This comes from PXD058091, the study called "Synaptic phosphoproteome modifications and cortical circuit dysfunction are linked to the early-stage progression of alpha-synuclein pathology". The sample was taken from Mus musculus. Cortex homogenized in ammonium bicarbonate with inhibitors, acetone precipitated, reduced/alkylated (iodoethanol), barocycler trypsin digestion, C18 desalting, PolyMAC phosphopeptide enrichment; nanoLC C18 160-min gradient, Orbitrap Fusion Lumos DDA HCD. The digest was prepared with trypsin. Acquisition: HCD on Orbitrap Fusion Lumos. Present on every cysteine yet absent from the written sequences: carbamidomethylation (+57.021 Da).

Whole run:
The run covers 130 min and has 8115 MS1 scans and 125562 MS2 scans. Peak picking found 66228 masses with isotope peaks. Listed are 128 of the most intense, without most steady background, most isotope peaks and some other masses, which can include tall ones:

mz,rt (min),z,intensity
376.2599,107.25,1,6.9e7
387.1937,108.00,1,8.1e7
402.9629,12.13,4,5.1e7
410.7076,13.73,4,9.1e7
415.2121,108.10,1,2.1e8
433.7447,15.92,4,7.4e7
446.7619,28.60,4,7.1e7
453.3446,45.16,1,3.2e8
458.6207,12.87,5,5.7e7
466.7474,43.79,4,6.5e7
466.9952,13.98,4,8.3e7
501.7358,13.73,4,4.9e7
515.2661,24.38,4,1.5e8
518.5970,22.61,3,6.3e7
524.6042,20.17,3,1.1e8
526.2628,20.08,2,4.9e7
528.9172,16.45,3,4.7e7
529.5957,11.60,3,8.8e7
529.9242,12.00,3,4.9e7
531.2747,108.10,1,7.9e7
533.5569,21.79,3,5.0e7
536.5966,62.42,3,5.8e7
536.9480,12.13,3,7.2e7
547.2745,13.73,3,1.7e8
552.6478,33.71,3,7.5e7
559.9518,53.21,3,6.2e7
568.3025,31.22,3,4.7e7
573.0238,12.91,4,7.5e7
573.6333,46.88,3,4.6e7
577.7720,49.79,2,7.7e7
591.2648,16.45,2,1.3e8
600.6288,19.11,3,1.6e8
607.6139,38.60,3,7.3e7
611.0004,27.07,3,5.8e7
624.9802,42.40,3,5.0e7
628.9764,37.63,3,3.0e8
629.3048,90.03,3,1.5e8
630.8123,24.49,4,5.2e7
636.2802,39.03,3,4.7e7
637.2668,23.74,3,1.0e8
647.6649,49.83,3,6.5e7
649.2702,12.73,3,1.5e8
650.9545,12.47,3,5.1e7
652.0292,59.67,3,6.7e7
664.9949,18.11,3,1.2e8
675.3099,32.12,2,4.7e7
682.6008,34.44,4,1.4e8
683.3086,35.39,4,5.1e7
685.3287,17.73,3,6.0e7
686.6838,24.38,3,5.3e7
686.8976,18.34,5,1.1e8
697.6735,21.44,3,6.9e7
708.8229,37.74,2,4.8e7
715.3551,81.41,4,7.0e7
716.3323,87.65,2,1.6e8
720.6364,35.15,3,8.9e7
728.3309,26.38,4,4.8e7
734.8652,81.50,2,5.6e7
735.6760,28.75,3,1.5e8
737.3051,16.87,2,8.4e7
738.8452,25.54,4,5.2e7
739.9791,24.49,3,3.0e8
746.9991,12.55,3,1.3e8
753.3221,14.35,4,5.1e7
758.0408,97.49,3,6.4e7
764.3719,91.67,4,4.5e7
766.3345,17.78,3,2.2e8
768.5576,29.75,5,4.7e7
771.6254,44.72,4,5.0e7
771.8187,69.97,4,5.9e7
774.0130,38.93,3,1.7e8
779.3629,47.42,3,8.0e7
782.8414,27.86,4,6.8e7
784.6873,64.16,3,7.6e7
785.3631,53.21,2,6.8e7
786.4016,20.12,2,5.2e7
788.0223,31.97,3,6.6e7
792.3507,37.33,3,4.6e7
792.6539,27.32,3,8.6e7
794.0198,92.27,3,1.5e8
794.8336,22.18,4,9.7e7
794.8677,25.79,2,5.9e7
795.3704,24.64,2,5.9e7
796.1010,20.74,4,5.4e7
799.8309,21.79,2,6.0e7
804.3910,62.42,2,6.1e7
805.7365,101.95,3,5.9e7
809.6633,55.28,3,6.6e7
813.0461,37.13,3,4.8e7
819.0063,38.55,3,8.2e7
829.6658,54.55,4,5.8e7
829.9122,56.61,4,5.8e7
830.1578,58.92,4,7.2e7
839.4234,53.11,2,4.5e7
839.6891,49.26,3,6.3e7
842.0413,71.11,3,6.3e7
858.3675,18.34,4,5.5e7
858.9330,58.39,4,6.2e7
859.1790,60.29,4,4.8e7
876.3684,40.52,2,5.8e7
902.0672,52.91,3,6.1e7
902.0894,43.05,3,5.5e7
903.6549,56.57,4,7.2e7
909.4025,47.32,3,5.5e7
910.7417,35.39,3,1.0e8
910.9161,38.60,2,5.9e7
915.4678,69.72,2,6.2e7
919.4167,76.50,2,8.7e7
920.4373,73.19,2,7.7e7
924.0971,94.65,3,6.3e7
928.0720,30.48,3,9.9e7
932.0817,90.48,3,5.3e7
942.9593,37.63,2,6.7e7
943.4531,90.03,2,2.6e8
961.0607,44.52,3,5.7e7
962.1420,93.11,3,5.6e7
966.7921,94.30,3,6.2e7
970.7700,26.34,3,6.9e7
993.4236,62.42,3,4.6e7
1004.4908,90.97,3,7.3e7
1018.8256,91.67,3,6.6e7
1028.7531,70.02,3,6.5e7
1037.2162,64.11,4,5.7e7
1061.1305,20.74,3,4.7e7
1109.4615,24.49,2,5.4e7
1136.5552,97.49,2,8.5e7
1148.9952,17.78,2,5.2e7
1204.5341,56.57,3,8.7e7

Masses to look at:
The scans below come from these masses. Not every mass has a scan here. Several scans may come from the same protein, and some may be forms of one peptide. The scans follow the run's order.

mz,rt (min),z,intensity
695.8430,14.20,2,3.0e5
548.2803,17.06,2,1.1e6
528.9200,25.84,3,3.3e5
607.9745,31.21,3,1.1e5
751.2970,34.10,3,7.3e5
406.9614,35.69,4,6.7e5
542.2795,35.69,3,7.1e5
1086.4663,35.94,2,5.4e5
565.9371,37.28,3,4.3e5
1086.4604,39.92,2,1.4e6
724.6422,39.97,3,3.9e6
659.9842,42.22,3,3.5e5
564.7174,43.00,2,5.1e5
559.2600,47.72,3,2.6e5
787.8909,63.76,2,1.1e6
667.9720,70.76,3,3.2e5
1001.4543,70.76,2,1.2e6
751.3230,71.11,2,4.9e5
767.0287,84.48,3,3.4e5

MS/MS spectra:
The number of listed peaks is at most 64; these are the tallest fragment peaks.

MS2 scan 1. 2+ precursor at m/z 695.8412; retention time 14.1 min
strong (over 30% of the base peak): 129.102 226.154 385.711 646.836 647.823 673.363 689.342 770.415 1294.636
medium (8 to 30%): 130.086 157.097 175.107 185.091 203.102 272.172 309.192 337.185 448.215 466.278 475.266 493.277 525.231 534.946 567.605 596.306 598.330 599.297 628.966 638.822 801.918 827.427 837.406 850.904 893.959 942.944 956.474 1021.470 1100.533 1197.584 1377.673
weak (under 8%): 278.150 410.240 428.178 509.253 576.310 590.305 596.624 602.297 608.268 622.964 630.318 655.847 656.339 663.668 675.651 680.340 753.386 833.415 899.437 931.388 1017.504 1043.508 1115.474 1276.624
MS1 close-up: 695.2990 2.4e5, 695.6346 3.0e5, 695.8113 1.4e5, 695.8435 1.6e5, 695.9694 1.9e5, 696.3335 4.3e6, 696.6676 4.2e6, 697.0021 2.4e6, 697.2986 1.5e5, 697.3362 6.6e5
Ions assigned: no ion series assigned
Hits: no confident match

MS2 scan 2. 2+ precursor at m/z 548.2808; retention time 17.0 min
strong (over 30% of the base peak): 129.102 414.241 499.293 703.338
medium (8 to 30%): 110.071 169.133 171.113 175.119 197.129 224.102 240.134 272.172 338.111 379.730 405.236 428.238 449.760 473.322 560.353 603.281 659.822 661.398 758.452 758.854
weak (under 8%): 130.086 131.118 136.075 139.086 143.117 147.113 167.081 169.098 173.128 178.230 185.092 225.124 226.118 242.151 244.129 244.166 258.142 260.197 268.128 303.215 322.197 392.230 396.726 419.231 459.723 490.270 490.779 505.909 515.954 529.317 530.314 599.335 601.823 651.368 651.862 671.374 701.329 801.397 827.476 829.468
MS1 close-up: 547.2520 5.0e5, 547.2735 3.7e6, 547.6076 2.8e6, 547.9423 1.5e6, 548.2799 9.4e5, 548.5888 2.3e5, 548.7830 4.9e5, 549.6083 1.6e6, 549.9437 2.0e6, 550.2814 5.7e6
Ions assigned:
* 143.117 = a2
* 171.113 = b2
* 175.119 = y1
* 240.134 = b3-H3PO4
* 303.215 = y2
* 322.197 = y6-H2O^2+
* 338.111 = b3
* 379.730 = y7^2+
* 414.241 = y8-H3PO4^2+
* 449.760 = y9-H3PO4^2+
* 473.322 = y4
* 499.293 = prec-H3PO4^2+
* 560.353 = y5
* 661.398 = y6
* 758.452 = y7
* 827.476 = y8-H3PO4
Hits: {"VAS(+79.97)PTSGLKR": "almost certain, 99%"}
From: Insulin receptor substrate 2 (Irs2, P81122)

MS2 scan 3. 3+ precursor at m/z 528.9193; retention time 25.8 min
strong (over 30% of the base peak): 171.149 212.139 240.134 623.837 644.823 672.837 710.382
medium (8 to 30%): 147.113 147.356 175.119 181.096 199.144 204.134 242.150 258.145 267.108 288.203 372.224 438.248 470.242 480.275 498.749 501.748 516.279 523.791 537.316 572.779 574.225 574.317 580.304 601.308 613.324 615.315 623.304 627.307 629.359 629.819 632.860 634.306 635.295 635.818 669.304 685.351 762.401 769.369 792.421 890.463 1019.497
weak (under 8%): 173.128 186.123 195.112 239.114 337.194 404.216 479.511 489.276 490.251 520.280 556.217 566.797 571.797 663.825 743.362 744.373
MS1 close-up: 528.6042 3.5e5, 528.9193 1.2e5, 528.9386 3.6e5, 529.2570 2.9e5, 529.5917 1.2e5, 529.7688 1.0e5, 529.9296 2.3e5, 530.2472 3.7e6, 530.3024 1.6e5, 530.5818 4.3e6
Ions assigned:
* 147.113 = y1
* 171.149 = a2
* 199.144 = b2
* 258.145 = y2-H2O
* 404.216 = y4
* 501.748 = y9-NH3^2+
* 566.797 = y10^2+
* 601.308 = y11-H3PO4^2+
* 634.306 = y6
* 644.823 = y12-H3PO4^2+
* 762.401 = y7
* 890.463 = y8
* 1019.497 = y9
Hits: {"VVSS(+79.97)IEQKTEGAEK": "highly likely, 85%", "VVS(+79.97)SIEQKTEGAEK": "less likely, 5%"}
Positional isomers that this scan does not fully resolve.
From: 14-3-3 protein zeta/delta (Ywhaz, P63101)

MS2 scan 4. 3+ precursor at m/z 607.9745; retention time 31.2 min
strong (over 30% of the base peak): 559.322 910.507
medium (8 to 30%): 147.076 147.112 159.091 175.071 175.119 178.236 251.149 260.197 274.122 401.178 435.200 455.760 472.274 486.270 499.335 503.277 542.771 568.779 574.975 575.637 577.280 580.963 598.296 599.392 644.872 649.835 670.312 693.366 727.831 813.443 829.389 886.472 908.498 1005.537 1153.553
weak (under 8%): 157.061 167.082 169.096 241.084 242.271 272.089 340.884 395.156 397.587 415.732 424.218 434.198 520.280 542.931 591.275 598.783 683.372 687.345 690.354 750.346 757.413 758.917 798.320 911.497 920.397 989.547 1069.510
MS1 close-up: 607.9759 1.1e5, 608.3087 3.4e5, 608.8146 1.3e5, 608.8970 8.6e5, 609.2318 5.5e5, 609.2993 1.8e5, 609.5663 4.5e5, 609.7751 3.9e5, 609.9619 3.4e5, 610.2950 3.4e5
Ions assigned:
* 147.112 = y1
* 159.091 = y3-H2O^2+
* 251.149 = b2
* 435.200 = b4-H3PO4
* 455.760 = y8^2+
* 574.975 = prec-H3PO4^3+
* 644.872 = y12^2+
* 798.320 = b7
* 813.443 = y7
* 829.389 = b15-NH3^2+
* 910.507 = y8
Hits: {"HLDS(+79.97)PPAIPPRQPTSK selected as M+1": "more likely than not, 75%"}
From: Son of sevenless homolog 1 (Sos1, Q62245), if the peptide is right

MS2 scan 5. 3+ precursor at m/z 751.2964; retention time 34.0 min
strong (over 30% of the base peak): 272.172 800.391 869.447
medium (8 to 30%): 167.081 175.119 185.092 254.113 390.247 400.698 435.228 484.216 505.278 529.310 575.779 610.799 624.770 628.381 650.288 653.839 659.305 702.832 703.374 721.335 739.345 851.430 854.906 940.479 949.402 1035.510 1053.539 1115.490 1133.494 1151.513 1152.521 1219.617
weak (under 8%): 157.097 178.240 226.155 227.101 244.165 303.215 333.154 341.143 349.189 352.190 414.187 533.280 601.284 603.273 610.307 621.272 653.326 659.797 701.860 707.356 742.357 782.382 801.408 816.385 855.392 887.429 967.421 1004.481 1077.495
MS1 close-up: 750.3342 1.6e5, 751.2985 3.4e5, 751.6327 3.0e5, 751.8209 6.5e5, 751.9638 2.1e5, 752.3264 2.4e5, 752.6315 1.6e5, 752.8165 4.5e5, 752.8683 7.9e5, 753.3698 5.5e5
Ions assigned:
* 175.119 = y1
* 303.215 = y2
* 352.190 = y6^2+
* 390.247 = y3
* 435.228 = y8-H3PO4^2+
* 484.216 = y8^2+
* 505.278 = y4
* 703.374 = y6
* 739.345 = b8-H3PO4
* 869.447 = y8-H3PO4
* 967.421 = y8
* 1053.539 = y10-H3PO4
* 1133.494 = y10-H2O
* 1151.513 = y10
* 1152.521 = y10 iso1
Hits: {"MGPSSS(+79.97)PIPS(+79.97)PSPS(+79.97)PTDSKR": "about even, 55%", "MGPSS(+79.97)SPIPS(+79.97)PSPS(+79.97)PTDSKR": "less likely, 15%", "MGPS(+79.97)SSPIPS(+79.97)PSPS(+79.97)PTDSKR": "less likely, 15%"}
Positional isomers that this scan does not fully resolve.
From: Protein kinase C gamma type (Prkcg, P63318)

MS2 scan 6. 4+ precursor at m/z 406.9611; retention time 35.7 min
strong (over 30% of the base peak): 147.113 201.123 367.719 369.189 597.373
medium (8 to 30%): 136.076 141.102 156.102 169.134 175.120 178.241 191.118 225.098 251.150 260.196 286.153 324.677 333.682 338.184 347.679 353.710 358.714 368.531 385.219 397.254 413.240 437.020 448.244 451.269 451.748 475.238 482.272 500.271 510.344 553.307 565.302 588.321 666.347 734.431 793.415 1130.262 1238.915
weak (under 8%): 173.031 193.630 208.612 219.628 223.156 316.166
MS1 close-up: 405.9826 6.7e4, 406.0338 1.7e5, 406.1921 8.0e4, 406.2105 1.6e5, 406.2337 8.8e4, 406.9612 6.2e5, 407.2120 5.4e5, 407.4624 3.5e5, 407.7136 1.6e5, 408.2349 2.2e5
Ions assigned:
* 147.113 = y1
* 201.123 = a2
* 223.156 = int LH-CO
* 225.098 = int HS
* 251.150 = int LH
* 260.196 = y2
* 286.153 = int RE
* 338.184 = int HSL
* 347.679 = b6-H3PO4^2+
* 358.714 = y6-H2O^2+
* 367.719 = y6^2+
* 385.219 = b3
* 397.254 = y3
* 451.269 = int SLHL
* 475.238 = int HSLH
* 510.344 = y4
* 597.373 = y5
* 734.431 = y6
* 793.415 = b7-H3PO4
Hits: {"DIRET(+79.97)PVHSLHLK": "almost certain, 99%"}
From: Adipose-secreted signaling protein (Adissp, Q9D1K7)

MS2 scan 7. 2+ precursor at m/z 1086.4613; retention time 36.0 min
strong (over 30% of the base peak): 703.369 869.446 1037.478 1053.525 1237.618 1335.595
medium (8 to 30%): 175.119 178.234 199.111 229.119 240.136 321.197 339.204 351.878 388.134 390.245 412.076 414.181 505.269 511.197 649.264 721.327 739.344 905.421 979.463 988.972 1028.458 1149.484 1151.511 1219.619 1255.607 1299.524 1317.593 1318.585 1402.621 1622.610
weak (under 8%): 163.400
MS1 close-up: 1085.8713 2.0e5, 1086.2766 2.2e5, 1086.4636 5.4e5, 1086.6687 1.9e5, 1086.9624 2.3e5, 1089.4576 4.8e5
Ions assigned:
* 175.119 = y1
* 390.245 = y3
* 505.269 = y4
* 703.369 = y6
* 739.344 = b8-H3PO4
* 869.446 = y8-H3PO4
* 1037.478 = prec-H3PO4^2+
* 1053.525 = y10-H3PO4
* 1151.511 = y10
* 1237.618 = y12-H3PO4
* 1317.593 = y12-H2O
* 1318.585 = y12-NH3
* 1335.595 = y12
Hits: {"MGPSSS(+79.97)PIPSPSPS(+79.97)PTDSKR": "less likely, 30%", "MGPSS(+79.97)SPIPSPSPS(+79.97)PTDSKR": "less likely, 30%", "MGPS(+79.97)SSPIPSPSPS(+79.97)PTDSKR": "less likely, 25%"}
Positional isomers that this scan does not fully resolve.
From: Protein kinase C gamma type (Prkcg, P63318)

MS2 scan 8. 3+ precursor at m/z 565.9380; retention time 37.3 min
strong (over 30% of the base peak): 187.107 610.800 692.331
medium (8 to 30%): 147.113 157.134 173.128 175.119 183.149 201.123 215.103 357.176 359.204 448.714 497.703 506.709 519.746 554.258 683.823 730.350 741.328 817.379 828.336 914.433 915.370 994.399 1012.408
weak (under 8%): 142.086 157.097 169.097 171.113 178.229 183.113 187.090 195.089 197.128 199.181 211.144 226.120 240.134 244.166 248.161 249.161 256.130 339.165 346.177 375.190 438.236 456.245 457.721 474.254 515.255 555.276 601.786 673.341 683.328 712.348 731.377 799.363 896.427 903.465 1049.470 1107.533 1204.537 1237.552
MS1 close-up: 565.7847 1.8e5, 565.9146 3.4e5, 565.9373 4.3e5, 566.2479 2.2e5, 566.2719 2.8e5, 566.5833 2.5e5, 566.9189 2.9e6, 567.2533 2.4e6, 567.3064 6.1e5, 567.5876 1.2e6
Ions assigned:
* 173.128 = a2
* 175.119 = y1
* 183.113 = b2-H2O
* 201.123 = b2
* 357.176 = b4-H2O
* 359.204 = y3
* 375.190 = b4
* 456.245 = b5-H2O
* 457.721 = y10-H3PO4^2+
* 474.254 = b5
* 497.703 = y10-H2O^2+
* 506.709 = y10^2+
* 515.255 = y5-H3PO4
* 730.350 = y8-H3PO4
* 817.379 = y9-H3PO4
* 828.336 = y8
* 914.433 = y10-H3PO4
* 915.370 = y9
* 994.399 = y10-H2O
* 1012.408 = y10
* 1204.537 = y12-H2O
Hits: {"VTSSVPLPSGGTSS(+79.97)PSR": "more likely than not, 75%", "VTSSVPLPSGGTS(+79.97)SPSR": "less likely, 20%"}
Positional isomers that this scan does not fully resolve.
From: Sorting nexin-17 (Snx17, Q8BVL3)

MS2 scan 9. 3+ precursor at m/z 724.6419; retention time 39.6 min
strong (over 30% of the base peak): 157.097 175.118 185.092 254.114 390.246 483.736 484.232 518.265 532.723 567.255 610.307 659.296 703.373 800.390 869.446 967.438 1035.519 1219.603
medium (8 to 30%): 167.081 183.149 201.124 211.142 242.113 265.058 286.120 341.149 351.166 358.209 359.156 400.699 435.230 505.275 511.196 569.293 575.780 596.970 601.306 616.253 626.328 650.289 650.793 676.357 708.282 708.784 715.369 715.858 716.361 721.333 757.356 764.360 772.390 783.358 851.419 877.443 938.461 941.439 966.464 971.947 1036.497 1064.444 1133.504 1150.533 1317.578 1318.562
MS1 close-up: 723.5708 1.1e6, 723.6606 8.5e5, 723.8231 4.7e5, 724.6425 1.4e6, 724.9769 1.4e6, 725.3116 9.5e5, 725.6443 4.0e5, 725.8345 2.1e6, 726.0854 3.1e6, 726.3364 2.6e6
Ions assigned:
* 175.118 = y1
* 242.113 = int GPS
* 286.120 = b3
* 359.156 = int PSSS
* 390.246 = y3
* 435.230 = y8-H3PO4^2+
* 505.275 = y4
* 567.255 = y10-H3PO4^2+
* 569.293 = int PSSSPI
* 616.253 = y10^2+
* 659.296 = y12-H3PO4^2+
* 703.373 = y6
* 708.282 = y12^2+
* 708.784 = y12^2+ iso1
* 757.356 = b8
* 764.360 = y14-H3PO4^2+
* 772.390 = y7-H3PO4
* 869.446 = y8-H3PO4
* 941.439 = b10
* 967.438 = y8
* 971.947 = y19-H3PO4^2+
* 1133.504 = y10-H3PO4
* 1317.578 = y12-H3PO4
Hits: {"MGPSSSPIPSPS(+79.97)PS(+79.97)PTDSKR": "almost certain, 99%"}
From: Protein kinase C gamma type (Prkcg, P63318)

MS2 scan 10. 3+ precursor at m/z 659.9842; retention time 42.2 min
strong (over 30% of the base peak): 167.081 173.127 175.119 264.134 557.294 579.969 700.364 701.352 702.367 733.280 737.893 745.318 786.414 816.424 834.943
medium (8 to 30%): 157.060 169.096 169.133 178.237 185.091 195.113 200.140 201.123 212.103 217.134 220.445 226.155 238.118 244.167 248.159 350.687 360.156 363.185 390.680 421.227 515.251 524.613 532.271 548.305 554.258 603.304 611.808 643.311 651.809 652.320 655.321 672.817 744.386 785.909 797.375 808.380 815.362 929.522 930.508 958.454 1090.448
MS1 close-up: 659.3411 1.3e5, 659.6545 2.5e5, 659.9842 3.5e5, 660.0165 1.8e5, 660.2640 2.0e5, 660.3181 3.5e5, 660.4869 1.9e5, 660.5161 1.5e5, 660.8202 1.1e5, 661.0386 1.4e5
Ions assigned:
* 175.119 = y1
* 350.687 = y6^2+
* 515.251 = y4-NH3
* 532.271 = y4
* 554.258 = b10^2+
* 603.304 = y5
* 700.364 = y6
* 797.375 = y7-NH3
* 958.454 = y9
Hits: {"LKTS(+79.97)PNEGLSGNPADLER": "more likely than not, 75%", "LKT(+79.97)SPNEGLSGNPADLER": "less likely, 15%"}
Positional isomers that this scan does not fully resolve.
From: Plasma membrane calcium-transporting ATPase 1 (Atp2b1, G5E829)

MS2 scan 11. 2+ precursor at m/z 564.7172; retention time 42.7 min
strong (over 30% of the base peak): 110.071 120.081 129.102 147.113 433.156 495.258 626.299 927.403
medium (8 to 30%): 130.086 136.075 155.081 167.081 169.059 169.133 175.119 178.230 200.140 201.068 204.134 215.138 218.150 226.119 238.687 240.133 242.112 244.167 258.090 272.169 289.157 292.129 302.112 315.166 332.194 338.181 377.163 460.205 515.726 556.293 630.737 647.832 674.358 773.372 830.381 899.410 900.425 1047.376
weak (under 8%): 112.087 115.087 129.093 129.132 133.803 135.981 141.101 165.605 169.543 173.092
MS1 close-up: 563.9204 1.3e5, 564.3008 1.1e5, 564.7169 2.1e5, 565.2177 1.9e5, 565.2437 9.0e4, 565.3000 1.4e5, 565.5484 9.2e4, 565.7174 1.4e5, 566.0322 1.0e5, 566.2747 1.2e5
Ions assigned:
* 120.081 = imm(F)
* 129.102 = y1-H2O
* 130.086 = y1-NH3
* 136.075 = imm(Y)
* 147.113 = y1
* 201.068 = b2-H3PO4
* 204.134 = y2
* 258.090 = b3-H3PO4
* 315.166 = y3-NH3
* 332.194 = y3
* 495.258 = y4
* 515.726 = prec-H3PO4^2+
* 626.299 = y5
* 773.372 = y6
* 830.381 = y7
* 899.410 = y8-H3PO4
Hits: {"MS(+79.97)GFMYQGK": "almost certain, 99%"}
From: Rho guanine nucleotide exchange factor 6 (Arhgef6, Q8K4I3)

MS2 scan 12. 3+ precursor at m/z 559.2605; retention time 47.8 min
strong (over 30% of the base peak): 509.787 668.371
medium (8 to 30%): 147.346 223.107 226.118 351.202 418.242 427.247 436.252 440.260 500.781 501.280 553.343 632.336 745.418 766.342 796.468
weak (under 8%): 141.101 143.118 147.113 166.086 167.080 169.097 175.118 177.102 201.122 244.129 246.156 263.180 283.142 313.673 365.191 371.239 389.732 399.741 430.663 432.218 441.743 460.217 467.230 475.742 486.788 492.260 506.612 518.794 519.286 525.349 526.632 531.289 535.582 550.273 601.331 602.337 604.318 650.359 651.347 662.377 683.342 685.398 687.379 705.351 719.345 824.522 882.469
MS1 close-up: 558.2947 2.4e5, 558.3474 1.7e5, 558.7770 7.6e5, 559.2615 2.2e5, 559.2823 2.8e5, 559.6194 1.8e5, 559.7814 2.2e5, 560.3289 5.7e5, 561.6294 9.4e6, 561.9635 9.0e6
Ions assigned:
* 141.101 = a2
* 169.097 = b2
* 175.118 = y1
* 246.156 = y2
* 432.218 = y4
* 441.743 = y8^2+
* 531.289 = y5
* 535.582 = y14^3+
* 632.336 = y6
* 705.351 = y13-H3PO4^2+
* 745.418 = y7
* 882.469 = y8
Hits: {"APTS(+79.97)DEIHITVGEAR": "about even, 50%", "APT(+79.97)SDEIHITVGEAR": "about even, 40%"}
Positional isomers that this scan does not fully resolve.
From: Protein kinase C gamma type (Prkcg, P63318)

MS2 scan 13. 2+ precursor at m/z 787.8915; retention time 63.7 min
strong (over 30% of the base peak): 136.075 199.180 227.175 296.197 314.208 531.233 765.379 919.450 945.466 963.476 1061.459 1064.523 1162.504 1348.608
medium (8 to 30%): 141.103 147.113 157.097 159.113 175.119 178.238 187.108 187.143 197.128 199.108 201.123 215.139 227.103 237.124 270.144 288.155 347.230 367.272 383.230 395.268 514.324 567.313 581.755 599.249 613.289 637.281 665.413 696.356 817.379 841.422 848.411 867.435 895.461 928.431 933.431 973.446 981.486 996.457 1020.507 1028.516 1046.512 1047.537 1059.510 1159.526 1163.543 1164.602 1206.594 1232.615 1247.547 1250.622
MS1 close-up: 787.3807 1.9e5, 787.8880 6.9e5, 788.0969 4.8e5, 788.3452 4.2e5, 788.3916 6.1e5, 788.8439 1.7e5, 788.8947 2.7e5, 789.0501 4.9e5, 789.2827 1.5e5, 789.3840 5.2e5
Ions assigned:
* 136.075 = imm(Y)
* 147.113 = y1
* 159.113 = int SV-CO
* 187.108 = int SV
* 199.108 = int TP
* 199.180 = a2
* 201.123 = int LS
* 227.175 = b2
* 270.144 = int SVT-H2O
* 288.155 = int SVT
* 296.197 = b3-H2O
* 314.208 = b3
* 347.230 = y3
* 395.268 = b4-H2O
* 514.324 = b5
* 531.233 = y9^2+
* 567.313 = y5
* 581.755 = y10^2+
* 696.356 = y6
* 765.379 = y7-H3PO4
* 963.476 = y9-H3PO4
* 1061.459 = y9
* 1064.523 = y10-H3PO4
* 1162.504 = y10
* 1250.622 = y12-H3PO4
* 1348.608 = y12
Hits: {"LLSVTPTS(+79.97)EGYSIK": "highly likely, 95%"}
From: Adipose-secreted signaling protein (Adissp, Q9D1K7)

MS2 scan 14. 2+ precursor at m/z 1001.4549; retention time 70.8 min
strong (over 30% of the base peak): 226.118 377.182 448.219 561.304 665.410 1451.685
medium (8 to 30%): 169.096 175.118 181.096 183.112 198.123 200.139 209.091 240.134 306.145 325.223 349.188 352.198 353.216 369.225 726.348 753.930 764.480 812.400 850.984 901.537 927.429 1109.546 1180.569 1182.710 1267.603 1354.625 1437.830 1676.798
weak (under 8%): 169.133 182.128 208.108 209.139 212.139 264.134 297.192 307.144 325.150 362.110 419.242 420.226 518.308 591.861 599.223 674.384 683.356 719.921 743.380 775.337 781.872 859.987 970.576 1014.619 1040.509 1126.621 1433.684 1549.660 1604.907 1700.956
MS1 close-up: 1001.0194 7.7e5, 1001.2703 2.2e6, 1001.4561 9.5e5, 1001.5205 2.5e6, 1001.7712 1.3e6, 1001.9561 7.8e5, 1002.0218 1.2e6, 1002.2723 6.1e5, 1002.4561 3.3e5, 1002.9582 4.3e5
Ions assigned:
* 175.118 = y1
* 200.139 = a2
* 297.192 = a3
* 419.242 = y3
* 683.356 = y5
* 726.348 = y13-H3PO4^2+
* 775.337 = y13^2+
* 812.400 = y6
* 927.429 = y7
* 1040.509 = y8
* 1109.546 = y9-H3PO4
* 1180.569 = y10-H3PO4
* 1267.603 = y11-H3PO4
* 1354.625 = y12-H3PO4
* 1451.685 = y13-H3PO4
* 1549.660 = y13
* 1676.798 = y15-H3PO4
Hits: {"QVPQPSSAS(+79.97)LDEYTLMR": "highly likely, 95%"}
From: Insulin receptor substrate 2 (Irs2, P81122)

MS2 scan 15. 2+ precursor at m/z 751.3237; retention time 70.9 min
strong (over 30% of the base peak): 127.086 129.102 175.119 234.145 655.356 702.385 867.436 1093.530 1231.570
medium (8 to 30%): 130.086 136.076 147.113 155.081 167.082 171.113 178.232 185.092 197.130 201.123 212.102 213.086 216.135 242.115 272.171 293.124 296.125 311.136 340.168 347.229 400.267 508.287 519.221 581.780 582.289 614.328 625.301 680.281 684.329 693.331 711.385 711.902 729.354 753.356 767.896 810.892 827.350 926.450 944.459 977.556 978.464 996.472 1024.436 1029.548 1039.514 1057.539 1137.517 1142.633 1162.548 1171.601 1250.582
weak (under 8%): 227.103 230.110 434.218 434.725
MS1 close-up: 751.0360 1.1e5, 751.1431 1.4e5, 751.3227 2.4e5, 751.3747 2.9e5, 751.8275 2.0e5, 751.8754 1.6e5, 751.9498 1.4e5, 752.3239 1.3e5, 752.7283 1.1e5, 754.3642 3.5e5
Ions assigned:
* 127.086 = a2
* 155.081 = b2
* 175.119 = y1
* 242.115 = b3
* 311.136 = b4-H3PO4
* 434.218 = y7^2+
* 508.287 = y4
* 581.780 = y10-H3PO4^2+
* 625.301 = y11-H3PO4^2+
* 655.356 = y5
* 753.356 = y6-NH3
* 867.436 = y7
* 978.464 = y8-H2O
* 996.472 = y8
* 1093.530 = y9
* 1162.548 = y10-H3PO4
Hits: {"GPSS(+79.97)PEPDFSVFR": "almost certain, 99%"}
From: Cadherin-22 (Cdh22, Q9WTP5)

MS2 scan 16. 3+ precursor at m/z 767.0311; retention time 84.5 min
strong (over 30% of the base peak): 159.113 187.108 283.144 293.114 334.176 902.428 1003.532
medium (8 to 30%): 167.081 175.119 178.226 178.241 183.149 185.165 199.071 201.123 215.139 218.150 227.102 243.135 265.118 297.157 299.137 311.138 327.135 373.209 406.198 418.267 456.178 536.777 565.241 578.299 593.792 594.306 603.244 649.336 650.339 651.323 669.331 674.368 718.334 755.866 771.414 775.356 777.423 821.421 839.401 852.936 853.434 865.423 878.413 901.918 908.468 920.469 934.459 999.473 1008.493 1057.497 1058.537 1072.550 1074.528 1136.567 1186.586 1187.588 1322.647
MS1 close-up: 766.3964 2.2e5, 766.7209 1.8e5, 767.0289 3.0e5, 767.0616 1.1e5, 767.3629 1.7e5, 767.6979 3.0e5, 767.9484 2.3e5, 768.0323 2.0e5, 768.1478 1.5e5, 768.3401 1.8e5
Ions assigned:
* 159.113 = a2
* 187.108 = b2
* 201.123 = y2-NH3
* 215.139 = int EI-CO
* 218.150 = y2
* 227.102 = int PE
* 243.135 = int EI
* 265.118 = int YE-CO
* 283.144 = int FY-CO
* 293.114 = int YE
* 299.137 = int YY-CO
* 311.138 = int FY
* 327.135 = int YY
* 334.176 = b3
* 406.198 = int YEI
* 418.267 = y4
* 456.178 = int YYE
* 536.777 = y10-H3PO4^2+
* 578.299 = y5
* 593.792 = y11-H3PO4^2+
* 603.244 = int FYYE
* 649.336 = y6
* 650.339 = y12-H3PO4^2+
* 755.866 = y13^2+
* 771.414 = y14-H3PO4^2+
* 777.423 = y7
* 852.936 = y15-H3PO4^2+
* 853.434 = y15-H3PO4^2+ iso1
* 901.918 = y15^2+
* 902.428 = b7
* 934.459 = y16-H3PO4^2+
* 1003.532 = y9
* 1072.550 = y10-H3PO4
* 1186.586 = y11-H3PO4
* 1187.588 = y11-H3PO4 iso1
Hits: {"SVFYYEILNS(+79.97)PEKACSLAK": "almost certain, 99%"}
From: 14-3-3 protein zeta/delta (Ywhaz, P63101) (or a close relative)

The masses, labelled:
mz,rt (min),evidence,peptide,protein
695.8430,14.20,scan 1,unknown,-
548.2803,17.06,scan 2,VAS(+79.97)PTSGLKR,Irs2
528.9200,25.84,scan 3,VVSS(+79.97)IEQKTEGAEK (site uncertain),Ywhaz
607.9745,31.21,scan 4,HLDS(+79.97)PPAIPPRQPTSK selected as M+1 (uncertain),"Sos1, if the peptide is right"
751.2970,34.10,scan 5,MGPSSS(+79.97)PIPS(+79.97)PSPS(+79.97)PTDSKR (site uncertain),Prkcg
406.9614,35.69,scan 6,DIRET(+79.97)PVHSLHLK,Adissp
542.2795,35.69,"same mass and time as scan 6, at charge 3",DIRET(+79.97)PVHSLHLK,Adissp
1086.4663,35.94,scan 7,MGPSSS(+79.97)PIPSPSPS(+79.97)PTDSKR (site uncertain),Prkcg
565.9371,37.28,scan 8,VTSSVPLPSGGTSS(+79.97)PSR (site uncertain),Snx17
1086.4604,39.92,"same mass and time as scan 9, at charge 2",MGPSSSPIPSPS(+79.97)PS(+79.97)PTDSKR,Prkcg
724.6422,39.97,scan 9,MGPSSSPIPSPS(+79.97)PS(+79.97)PTDSKR,Prkcg
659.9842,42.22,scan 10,LKTS(+79.97)PNEGLSGNPADLER (site uncertain),Atp2b1
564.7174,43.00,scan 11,MS(+79.97)GFMYQGK,Arhgef6
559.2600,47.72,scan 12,APTS(+79.97)DEIHITVGEAR (site uncertain),Prkcg
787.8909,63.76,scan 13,LLSVTPTS(+79.97)EGYSIK,Adissp
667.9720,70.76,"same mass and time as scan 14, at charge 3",QVPQPSSAS(+79.97)LDEYTLMR,Irs2
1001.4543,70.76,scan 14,QVPQPSSAS(+79.97)LDEYTLMR,Irs2
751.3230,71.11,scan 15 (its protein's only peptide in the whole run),GPSS(+79.97)PEPDFSVFR,Cdh22 (rests on one peptide)
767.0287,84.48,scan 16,SVFYYEILNS(+79.97)PEKACSLAK,Ywhaz (or a close relative)

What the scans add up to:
- Scans 2 and 14: 2 peptides of Insulin receptor substrate 2 (Irs2, P81122). These scans cover residues 582-598 and 1087-1096 of its 1321 residues.
- Scans 3 and 16: 2 peptides of 14-3-3 protein zeta/delta (Ywhaz, P63101). These scans cover residues 61-74 and 175-193 of its 245 residues. 1 of the peptides could also come from a close relative.
- Scans 5, 7, 9 and 12: 2 peptides of Protein kinase C gamma type (Prkcg, P63318). These scans cover residues 167-181 and 317-336 of its 697 residues.
- Scans 6 and 13: 2 peptides of Adipose-secreted signaling protein (Adissp, Q9D1K7). These scans cover residues 79-105 of its 174 residues.